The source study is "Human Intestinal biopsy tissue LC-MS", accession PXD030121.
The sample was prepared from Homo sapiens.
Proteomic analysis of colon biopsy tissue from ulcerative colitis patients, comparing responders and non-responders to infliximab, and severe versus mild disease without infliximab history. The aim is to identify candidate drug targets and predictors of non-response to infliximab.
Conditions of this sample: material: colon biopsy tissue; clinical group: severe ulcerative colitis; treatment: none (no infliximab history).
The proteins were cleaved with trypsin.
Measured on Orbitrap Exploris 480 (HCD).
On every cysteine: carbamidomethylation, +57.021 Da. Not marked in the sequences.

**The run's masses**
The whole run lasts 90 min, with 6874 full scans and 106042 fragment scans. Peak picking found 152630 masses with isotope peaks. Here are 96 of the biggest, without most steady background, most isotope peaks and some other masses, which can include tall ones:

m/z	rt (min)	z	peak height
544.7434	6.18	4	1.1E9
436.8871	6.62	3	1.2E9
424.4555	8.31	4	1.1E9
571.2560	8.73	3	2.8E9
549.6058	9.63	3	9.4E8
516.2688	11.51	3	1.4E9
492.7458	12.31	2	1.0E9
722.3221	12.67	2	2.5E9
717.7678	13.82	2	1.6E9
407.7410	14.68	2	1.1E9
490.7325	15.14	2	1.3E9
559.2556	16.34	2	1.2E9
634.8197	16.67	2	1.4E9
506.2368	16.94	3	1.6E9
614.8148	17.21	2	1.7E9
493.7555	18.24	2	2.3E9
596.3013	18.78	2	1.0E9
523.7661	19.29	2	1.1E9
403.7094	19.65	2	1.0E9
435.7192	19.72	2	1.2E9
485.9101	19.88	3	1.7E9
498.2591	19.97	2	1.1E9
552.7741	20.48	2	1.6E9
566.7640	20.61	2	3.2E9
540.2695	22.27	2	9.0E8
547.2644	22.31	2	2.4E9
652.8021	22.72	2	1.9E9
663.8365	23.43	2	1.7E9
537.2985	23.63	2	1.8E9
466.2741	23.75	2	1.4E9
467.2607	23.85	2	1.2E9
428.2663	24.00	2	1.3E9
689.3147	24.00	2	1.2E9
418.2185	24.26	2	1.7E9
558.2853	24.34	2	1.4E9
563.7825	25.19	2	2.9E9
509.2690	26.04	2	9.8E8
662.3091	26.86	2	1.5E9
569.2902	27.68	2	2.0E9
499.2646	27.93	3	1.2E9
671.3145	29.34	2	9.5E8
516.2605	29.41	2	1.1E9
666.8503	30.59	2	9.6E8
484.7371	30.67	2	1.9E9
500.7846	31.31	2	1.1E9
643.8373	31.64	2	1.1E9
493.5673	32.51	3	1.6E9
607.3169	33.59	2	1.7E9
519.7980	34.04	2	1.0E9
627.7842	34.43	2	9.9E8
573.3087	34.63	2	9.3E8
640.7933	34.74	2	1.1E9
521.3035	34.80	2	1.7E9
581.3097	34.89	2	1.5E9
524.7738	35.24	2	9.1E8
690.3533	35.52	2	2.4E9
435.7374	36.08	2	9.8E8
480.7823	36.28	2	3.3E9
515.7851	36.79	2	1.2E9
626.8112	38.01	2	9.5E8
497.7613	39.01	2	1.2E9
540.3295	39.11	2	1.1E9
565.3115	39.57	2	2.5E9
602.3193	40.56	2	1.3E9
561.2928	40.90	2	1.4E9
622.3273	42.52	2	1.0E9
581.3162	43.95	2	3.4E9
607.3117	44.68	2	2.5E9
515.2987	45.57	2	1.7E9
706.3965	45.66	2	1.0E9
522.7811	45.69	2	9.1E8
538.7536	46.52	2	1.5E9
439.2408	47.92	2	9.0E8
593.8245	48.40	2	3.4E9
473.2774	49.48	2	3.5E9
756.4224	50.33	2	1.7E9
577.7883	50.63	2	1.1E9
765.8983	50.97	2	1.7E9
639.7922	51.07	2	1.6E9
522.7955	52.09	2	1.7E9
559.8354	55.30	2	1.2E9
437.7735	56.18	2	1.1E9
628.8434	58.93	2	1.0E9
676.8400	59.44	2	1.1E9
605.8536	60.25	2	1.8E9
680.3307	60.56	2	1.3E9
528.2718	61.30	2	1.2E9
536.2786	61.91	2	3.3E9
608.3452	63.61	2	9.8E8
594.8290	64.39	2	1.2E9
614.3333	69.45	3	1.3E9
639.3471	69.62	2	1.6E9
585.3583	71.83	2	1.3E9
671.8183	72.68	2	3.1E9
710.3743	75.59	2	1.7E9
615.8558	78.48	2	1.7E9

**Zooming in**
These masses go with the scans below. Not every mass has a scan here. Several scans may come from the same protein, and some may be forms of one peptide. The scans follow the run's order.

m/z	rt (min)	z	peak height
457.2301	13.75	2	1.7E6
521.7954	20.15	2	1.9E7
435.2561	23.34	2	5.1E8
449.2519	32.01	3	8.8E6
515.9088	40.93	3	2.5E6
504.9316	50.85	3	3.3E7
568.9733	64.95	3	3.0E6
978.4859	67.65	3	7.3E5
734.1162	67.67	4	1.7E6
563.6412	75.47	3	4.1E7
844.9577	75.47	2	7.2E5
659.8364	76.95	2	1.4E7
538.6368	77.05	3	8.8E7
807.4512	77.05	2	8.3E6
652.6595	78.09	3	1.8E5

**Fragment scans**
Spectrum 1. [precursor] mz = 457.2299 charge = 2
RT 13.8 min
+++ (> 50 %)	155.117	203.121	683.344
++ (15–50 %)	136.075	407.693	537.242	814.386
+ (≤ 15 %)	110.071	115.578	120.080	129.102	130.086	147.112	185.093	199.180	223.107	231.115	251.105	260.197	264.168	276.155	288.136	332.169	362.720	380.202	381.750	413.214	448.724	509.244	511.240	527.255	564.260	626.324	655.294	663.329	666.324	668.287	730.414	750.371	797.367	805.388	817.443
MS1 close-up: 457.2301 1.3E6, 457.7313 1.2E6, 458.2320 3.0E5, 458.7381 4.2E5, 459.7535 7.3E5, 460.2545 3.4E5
Leading candidate: VMGVNHEK (0.99)
Peak annotations: 110.071 -> immonium H; 129.102 -> y1-H2O; 130.086 -> y1-NH3; 147.112 -> y1; 203.121 -> a2; 231.115 -> b2; 276.155 -> y2; 288.136 -> b3; 407.693 -> y7^2; 413.214 -> y3; 509.244 -> y4-H2O; 527.255 -> y4; 626.324 -> y5; 666.324 -> y6-NH3; 683.344 -> y6; 814.386 -> y7

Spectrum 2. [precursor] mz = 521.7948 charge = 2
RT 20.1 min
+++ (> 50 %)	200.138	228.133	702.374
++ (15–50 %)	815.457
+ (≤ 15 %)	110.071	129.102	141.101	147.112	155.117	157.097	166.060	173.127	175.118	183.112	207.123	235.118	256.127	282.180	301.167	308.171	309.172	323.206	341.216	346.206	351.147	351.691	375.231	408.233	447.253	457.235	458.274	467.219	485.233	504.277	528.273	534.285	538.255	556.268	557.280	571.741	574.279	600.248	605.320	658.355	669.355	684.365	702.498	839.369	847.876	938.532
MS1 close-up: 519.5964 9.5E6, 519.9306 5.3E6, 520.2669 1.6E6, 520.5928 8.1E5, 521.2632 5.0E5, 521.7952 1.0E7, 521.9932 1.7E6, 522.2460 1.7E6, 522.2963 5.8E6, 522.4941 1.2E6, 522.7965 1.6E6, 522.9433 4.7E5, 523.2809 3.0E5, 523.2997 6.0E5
Leading candidate: NIIPASTGAAK (0.99)
Peak annotations: 129.102 -> y1-H2O; 147.112 -> y1; 200.138 -> a2; 228.133 -> b2; 256.127 -> internal-PAS; 282.180 -> internal-IPA; 323.206 -> b3-H2O; 341.216 -> b3; 346.206 -> y4; 351.691 -> y8^2; 408.233 -> y9^2; 447.253 -> y5; 485.233 -> internal-PASTGA; 534.285 -> y6; 605.320 -> y7; 684.365 -> y8-H2O; 702.374 -> y8; 815.457 -> y9

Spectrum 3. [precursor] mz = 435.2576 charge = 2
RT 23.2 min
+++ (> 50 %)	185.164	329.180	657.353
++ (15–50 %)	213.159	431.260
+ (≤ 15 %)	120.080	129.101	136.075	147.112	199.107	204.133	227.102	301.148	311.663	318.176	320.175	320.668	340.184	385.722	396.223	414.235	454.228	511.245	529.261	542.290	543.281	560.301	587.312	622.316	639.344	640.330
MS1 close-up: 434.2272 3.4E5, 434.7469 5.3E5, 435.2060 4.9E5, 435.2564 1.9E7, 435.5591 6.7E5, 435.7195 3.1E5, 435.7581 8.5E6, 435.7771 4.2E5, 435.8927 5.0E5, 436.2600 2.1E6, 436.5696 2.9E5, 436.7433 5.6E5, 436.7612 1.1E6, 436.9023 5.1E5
Leading candidate: VIPELNGK (0.99)
Peak annotations: 129.101 -> y1-H2O; 147.112 -> y1; 185.164 -> a2; 199.107 -> internal-PE-CO; 204.133 -> y2; 213.159 -> b2; 227.102 -> internal-PE; 301.148 -> y3-NH3; 318.176 -> y3; 320.175 -> y6-H2O^2; 320.668 -> y6-NH3^2; 329.180 -> y6^2; 340.184 -> internal-IPE; 385.722 -> y7^2; 414.235 -> y4-NH3; 431.260 -> y4; 454.228 -> internal-PELN; 511.245 -> internal-PELNG; 542.290 -> y5-H2O; 560.301 -> y5; 639.344 -> y6-H2O; 640.330 -> y6-NH3; 657.353 -> y6

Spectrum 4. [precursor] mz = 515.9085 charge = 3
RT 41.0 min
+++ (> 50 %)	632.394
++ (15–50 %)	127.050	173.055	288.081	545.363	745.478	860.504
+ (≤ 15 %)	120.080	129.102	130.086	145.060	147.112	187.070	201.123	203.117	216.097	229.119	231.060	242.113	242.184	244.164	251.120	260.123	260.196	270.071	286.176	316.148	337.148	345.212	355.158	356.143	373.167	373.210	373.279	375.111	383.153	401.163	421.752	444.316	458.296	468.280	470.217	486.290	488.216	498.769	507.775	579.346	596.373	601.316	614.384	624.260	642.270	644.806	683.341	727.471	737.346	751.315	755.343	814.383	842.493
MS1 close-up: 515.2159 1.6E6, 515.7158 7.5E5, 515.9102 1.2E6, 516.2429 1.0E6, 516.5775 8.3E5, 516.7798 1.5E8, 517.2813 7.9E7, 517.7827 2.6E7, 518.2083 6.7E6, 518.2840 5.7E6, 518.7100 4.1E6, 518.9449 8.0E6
Relative to scan 1, the neutral mass is about 632.26 Da heavier. Recurring here: that scan's y1, y6 and y7.
Leading candidate: ADAPMFVMGVNHEK (0.80)
Peak annotations: 120.080 -> immonium F; 129.102 -> y1-H2O; 130.086 -> y1-NH3; 147.112 -> y1; 187.070 -> b2; 337.148 -> b4-H2O; 355.158 -> b4; 644.806 -> y11^2; 683.341 -> y6; 814.383 -> y7

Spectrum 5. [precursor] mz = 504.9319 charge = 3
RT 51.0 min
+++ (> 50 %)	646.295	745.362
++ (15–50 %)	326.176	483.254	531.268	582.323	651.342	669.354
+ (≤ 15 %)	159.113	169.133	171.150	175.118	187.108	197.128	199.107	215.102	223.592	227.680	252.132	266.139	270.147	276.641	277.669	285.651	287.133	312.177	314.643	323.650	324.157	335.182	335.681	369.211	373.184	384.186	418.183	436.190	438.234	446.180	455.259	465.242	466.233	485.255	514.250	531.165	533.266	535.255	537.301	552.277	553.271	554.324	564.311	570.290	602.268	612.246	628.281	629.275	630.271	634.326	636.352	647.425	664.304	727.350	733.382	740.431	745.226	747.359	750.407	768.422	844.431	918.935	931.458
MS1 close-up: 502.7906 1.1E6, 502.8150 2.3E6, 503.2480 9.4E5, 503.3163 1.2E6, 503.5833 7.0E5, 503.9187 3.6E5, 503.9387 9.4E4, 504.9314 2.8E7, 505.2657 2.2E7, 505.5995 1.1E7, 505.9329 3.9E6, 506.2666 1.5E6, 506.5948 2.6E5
Leading candidate: no reliable match

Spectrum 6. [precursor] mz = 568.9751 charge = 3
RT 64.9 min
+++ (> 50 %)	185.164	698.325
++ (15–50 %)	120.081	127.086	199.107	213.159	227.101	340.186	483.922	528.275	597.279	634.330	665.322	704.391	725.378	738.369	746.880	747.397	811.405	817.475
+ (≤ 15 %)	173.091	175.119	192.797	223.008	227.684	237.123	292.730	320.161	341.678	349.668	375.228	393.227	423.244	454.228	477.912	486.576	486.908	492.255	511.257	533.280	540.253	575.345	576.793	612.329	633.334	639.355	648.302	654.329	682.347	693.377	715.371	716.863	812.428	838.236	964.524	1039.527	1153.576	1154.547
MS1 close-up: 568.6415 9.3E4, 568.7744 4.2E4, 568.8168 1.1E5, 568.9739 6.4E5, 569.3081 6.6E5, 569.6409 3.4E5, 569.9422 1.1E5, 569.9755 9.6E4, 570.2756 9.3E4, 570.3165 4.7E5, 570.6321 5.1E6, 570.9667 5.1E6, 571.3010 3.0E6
Relative to scan 3, this peptide measures about 835.40 Da heavier. The peaks in common include that scan's b2. Shifted by that mass, divided by the ion's charge: scan 3's y2 to 1039.527 (y9 here), y3 to 1153.576 (y10 here), y6^2 to 746.880 (y13^2 here).
Leading candidate: VIPELNGK(carb)LTGM(ox)AFR (0.90)
Peak annotations: 120.081 -> immonium F; 175.119 -> y1; 185.164 -> a2; 199.107 -> internal-PE-CO; 213.159 -> b2; 227.101 -> internal-PE; 340.186 -> internal-IPE; 349.668 -> y6^2; 393.227 -> y3; 454.228 -> internal-PELN; 511.257 -> y9-H2O^2; 533.280 -> y5-CH4SO; 540.253 -> y4; 597.279 -> y5; 634.330 -> y6-CH4SO; 682.347 -> internal-PELNGK(carb); 698.325 -> y6; 738.369 -> y13-NH3^2; 746.880 -> y13^2; 811.405 -> y7; 1039.527 -> y9; 1153.576 -> y10

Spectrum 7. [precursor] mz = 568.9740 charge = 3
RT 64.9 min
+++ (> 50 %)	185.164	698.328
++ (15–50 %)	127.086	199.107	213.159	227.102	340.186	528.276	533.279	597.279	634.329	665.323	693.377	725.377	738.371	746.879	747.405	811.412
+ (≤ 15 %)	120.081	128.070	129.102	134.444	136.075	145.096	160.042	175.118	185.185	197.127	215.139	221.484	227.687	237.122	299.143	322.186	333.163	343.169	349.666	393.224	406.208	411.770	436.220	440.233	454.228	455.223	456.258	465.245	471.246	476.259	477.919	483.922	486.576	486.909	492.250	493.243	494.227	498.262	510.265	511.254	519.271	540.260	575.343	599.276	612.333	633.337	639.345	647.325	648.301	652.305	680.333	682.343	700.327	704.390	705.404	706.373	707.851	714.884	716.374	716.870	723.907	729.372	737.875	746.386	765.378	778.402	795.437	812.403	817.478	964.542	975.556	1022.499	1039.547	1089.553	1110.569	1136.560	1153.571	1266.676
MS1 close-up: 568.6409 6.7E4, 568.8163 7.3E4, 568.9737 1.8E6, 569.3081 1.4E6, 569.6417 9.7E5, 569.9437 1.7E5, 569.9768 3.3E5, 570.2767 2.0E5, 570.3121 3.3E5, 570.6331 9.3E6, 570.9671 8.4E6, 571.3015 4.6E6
Same precursor as scan 6 and at about the same time. Recurring here: that scan's y3, y4, y5, y6, y6^2, y7, y10 and y13^2.
Leading candidate: VIPELNGK(carb)LTGM(ox)AFR (0.90)
Peak annotations: 120.081 -> immonium F; 175.118 -> y1; 185.164 -> a2; 197.127 -> internal-LT-H2O; 199.107 -> internal-PE-CO; 213.159 -> b2; 215.139 -> internal-LT; 227.102 -> internal-PE; 299.143 -> y5^2; 322.186 -> y2; 340.186 -> internal-IPE; 343.169 -> internal-NGK(carb); 349.666 -> y6^2; 393.224 -> y3; 406.208 -> y7^2; 454.228 -> internal-PELN; 456.258 -> internal-LNGK(carb); 476.259 -> y4-CH4SO; 533.279 -> y5-CH4SO; 540.260 -> y4; 597.279 -> y5; 634.329 -> y6-CH4SO; 698.328 -> y6; 706.373 -> b7-NH3; 714.884 -> y13-CH4SO^2; 737.875 -> y13-H2O^2; 738.371 -> y13-NH3^2; 746.879 -> y13^2; 811.412 -> y7; 1022.499 -> y9-NH3; 1136.560 -> y10-NH3; 1153.571 -> y10

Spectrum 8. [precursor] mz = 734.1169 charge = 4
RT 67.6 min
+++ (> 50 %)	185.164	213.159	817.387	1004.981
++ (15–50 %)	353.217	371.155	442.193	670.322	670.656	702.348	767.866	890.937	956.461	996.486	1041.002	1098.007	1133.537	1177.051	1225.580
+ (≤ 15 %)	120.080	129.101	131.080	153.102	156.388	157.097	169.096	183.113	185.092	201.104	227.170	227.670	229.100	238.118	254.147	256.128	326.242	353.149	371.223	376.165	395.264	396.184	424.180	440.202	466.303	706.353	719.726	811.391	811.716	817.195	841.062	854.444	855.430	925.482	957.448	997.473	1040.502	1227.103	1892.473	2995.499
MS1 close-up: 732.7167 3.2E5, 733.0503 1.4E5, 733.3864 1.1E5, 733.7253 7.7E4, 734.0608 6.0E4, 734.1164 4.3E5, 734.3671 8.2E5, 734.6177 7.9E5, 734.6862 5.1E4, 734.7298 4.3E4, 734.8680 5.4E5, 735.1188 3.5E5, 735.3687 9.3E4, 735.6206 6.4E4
Leading candidate: VIISAPSADAPMFVMGVNHEKYDNSLK (0.99)
Peak annotations: 120.080 -> immonium F; 129.101 -> y1-H2O; 157.097 -> internal-GV; 169.096 -> internal-AP; 185.092 -> internal-PS; 185.164 -> a2; 201.104 -> internal-PM-CO; 213.159 -> b2; 229.100 -> internal-PM; 238.118 -> internal-SAP-H2O; 256.128 -> internal-SAP; 326.242 -> b3; 371.155 -> internal-PSAD; 376.165 -> internal-PMF; 395.264 -> b4-H2O; 442.193 -> internal-PSADA; 466.303 -> b5-H2O; 670.322 -> y17^3; 670.656 -> y17^3 M+1; 702.348 -> y12^2; 767.866 -> y13^2; 817.387 -> y22^3; 841.062 -> y23^3; 890.937 -> y15^2; 925.482 -> b10; 956.461 -> y16^2; 996.486 -> y8; 1004.981 -> y17^2; 1040.502 -> y18^2; 1098.007 -> y19^2; 1133.537 -> y9; 1177.051 -> y21^2; 1225.580 -> y22^2

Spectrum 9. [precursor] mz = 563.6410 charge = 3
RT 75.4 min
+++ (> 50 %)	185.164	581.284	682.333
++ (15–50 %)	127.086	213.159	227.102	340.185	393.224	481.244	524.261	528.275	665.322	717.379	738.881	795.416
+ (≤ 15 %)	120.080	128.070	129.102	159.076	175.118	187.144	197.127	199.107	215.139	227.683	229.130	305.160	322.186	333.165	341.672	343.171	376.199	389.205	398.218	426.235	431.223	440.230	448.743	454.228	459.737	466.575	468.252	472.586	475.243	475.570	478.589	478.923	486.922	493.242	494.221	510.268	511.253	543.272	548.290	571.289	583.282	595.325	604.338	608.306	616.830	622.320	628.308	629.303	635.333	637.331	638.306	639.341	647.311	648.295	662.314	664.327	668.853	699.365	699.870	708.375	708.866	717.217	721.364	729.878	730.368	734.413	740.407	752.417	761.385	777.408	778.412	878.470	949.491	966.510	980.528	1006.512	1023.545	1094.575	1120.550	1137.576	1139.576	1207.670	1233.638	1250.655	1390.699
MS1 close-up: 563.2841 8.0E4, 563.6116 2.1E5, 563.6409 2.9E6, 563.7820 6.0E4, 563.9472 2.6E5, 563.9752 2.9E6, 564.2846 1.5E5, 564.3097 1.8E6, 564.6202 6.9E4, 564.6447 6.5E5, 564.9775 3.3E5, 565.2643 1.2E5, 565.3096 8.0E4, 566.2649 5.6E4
Relative to scan 7, the neutral mass is about 16.00 Da lighter. Shared peaks include scan 7's b2, y1, y2 and y3. Moved by the same mass, divided by the ion's charge: scan 7's y4 to 524.261, y5 to 581.284, y6 to 682.333, y6^2 to 341.672, y7 to 795.416.
Leading candidate: VIPELNGK(carb)LTGMAFR (0.90)
Peak annotations: 120.080 -> immonium F; 159.076 -> internal-TG; 175.118 -> y1; 185.164 -> a2; 187.144 -> internal-LT-CO; 197.127 -> internal-LT-H2O; 199.107 -> internal-PE-CO; 213.159 -> b2; 215.139 -> internal-LT; 227.102 -> internal-PE; 229.130 -> internal-GK(carb); 305.160 -> y2-NH3; 322.186 -> y2; 340.185 -> internal-IPE; 341.672 -> y6^2; 343.171 -> internal-NGK(carb); 376.199 -> y3-NH3; 389.205 -> y7-H2O^2; 393.224 -> y3; 454.228 -> internal-PELN; 475.243 -> y8-NH3^2; 524.261 -> y4; 581.284 -> y5; 616.830 -> y11-H2O^2; 664.327 -> y6-H2O; 682.333 -> y6; 729.878 -> y13-H2O^2; 730.368 -> y13-NH3^2; 738.881 -> y13^2; 777.408 -> y7-H2O; 795.416 -> y7; 949.491 -> y8-NH3; 966.510 -> y8; 1006.512 -> y9-NH3; 1023.545 -> y9; 1120.550 -> y10-NH3; 1137.576 -> y10; 1233.638 -> y11-NH3; 1250.655 -> y11

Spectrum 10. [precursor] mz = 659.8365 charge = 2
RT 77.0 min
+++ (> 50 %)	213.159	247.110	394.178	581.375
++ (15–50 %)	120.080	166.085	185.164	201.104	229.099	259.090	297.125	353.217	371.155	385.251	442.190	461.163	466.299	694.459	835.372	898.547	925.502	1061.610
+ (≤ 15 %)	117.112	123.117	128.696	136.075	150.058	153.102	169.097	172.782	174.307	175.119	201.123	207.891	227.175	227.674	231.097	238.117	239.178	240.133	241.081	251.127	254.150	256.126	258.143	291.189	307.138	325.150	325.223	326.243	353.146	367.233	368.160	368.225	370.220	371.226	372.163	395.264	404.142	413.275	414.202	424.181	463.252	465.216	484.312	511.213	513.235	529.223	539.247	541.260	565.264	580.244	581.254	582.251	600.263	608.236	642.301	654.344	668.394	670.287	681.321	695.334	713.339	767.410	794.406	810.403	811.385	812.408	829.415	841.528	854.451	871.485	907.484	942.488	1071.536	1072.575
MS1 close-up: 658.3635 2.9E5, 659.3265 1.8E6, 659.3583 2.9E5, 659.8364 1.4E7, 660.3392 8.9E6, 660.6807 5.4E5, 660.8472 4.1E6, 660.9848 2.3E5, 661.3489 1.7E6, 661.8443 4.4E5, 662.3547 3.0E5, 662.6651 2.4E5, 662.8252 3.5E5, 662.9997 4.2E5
Compared with scan 8, this peptide measures about 1614.78 Da lighter. The peaks in common include scan 8's b2, b3 and b10.
Leading candidate: VIISAPSADAPMF (0.99)
Peak annotations: 120.080 -> immonium F; 166.085 -> y1; 169.097 -> internal-AP; 185.164 -> a2; 201.104 -> internal-PM-CO; 201.123 -> internal-IS; 213.159 -> b2; 227.175 -> internal-II; 229.099 -> internal-PM; 238.117 -> internal-SAP-H2O; 256.126 -> internal-SAP; 297.125 -> y2; 326.243 -> b3; 371.155 -> internal-PSAD; 394.178 -> y3; 395.264 -> b4-H2O; 413.275 -> b4; 442.190 -> internal-PSADA; 465.216 -> y4; 466.299 -> b5-H2O; 484.312 -> b5; 539.247 -> internal-PSADAP; 580.244 -> y5; 581.375 -> b6; 668.394 -> b7; 835.372 -> y8; 854.451 -> b9; 907.484 -> b10-H2O; 925.502 -> b10

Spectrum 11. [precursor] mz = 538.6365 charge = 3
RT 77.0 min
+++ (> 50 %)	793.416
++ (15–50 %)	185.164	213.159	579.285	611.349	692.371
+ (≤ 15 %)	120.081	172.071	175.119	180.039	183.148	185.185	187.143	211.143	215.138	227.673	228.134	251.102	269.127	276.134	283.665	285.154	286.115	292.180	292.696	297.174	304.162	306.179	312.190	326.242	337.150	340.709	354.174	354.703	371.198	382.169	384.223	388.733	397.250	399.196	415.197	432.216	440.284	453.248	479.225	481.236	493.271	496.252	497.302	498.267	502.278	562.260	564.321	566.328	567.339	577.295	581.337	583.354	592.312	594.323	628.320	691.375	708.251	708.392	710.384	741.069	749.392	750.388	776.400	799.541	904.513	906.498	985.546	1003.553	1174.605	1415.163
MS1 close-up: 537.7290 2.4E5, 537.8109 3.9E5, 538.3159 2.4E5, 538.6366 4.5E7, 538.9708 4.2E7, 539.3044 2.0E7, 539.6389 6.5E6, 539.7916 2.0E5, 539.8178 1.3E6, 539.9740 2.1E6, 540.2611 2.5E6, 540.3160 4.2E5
Leading candidate: LVINGNPITIFQER (0.99)
Peak annotations: 120.081 -> immonium F; 172.071 -> internal-NG; 175.119 -> y1; 183.148 -> internal-PI-CO; 185.164 -> a2; 187.143 -> internal-IT-CO; 211.143 -> internal-PI; 213.159 -> b2; 215.138 -> internal-IT; 228.134 -> internal-IN; 276.134 -> internal-FQ; 285.154 -> internal-ING; 286.115 -> internal-NGN; 304.162 -> y2; 312.190 -> internal-PIT; 326.242 -> b3; 384.223 -> internal-VING; 399.196 -> internal-INGN; 415.197 -> y3-NH3; 432.216 -> y3; 440.284 -> b4; 493.271 -> y8-H2O^2; 497.302 -> b5; 502.278 -> y8^2; 562.260 -> y4-NH3; 579.285 -> y4; 583.354 -> a6; 594.323 -> b6-NH3; 611.349 -> b6; 691.375 -> b7-NH3; 692.371 -> y5; 708.392 -> b7; 776.400 -> y6-NH3; 793.416 -> y6; 904.513 -> b9-H2O; 906.498 -> y7; 985.546 -> y8-H2O; 1003.553 -> y8; 1174.605 -> y10

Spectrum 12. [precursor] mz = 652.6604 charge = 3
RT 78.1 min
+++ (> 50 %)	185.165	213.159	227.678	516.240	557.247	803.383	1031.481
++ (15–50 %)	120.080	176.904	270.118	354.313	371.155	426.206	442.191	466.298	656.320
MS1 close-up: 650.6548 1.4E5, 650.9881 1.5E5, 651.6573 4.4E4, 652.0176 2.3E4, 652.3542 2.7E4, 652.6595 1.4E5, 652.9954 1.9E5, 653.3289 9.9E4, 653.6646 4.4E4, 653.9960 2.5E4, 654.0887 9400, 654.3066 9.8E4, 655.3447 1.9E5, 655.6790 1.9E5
Against scan 10, the neutral mass is about 637.30 Da heavier. Recurring here: scan 10's b2. Moved by the same mass: that scan's y1 to 803.383 (y7 here), y3 to 1031.481 (y9 here).
Leading candidate: VIISAPSADAPMFVMGVNH (0.90)
Peak annotations: 120.080 -> immonium F; 185.165 -> a2; 213.159 -> b2; 270.118 -> y2; 371.155 -> internal-PSAD; 426.206 -> y4; 442.191 -> internal-PSADA; 466.298 -> b5-H2O; 516.240 -> y9^2; 557.247 -> y5; 656.320 -> y6; 803.383 -> y7; 1031.481 -> y9

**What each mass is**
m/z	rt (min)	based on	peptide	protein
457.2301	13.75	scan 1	VMGVNHEK	GAPDH
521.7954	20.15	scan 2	NIIPASTGAAK	GAPDH (or a close relative)
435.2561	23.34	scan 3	VIPELNGK	GAPDH
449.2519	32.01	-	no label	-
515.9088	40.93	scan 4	ADAPMFVMGVNHEK (uncertain)	GAPDH, if the peptide is right
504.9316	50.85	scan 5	no label	-
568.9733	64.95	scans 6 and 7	VIPELNGK(carb)LTGM(ox)AFR	GAPDH
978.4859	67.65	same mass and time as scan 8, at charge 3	VIISAPSADAPMFVMGVNHEKYDNSLK	GAPDH
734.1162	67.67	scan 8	VIISAPSADAPMFVMGVNHEKYDNSLK	GAPDH
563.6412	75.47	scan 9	VIPELNGK(carb)LTGMAFR	GAPDH
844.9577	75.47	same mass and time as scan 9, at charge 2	VIPELNGK(carb)LTGMAFR	GAPDH
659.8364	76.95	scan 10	VIISAPSADAPMF	GAPDH
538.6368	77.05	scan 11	LVINGNPITIFQER	GAPDH
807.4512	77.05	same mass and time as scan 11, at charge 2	LVINGNPITIFQER	GAPDH
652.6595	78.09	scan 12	VIISAPSADAPMFVMGVNH	GAPDH

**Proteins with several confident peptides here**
- Scans 1, 2, 3, 6, 7, 8, 9, 10, 11 and 12: 8 peptides of Glyceraldehyde-3-phosphate dehydrogenase (GAPDH, P04406). These scans cover residues 67-80, 119-145, 205-215 and 220-234 of its 335 residues. 1 of the peptides could also come from a close relative. Scan 4 may belong here too.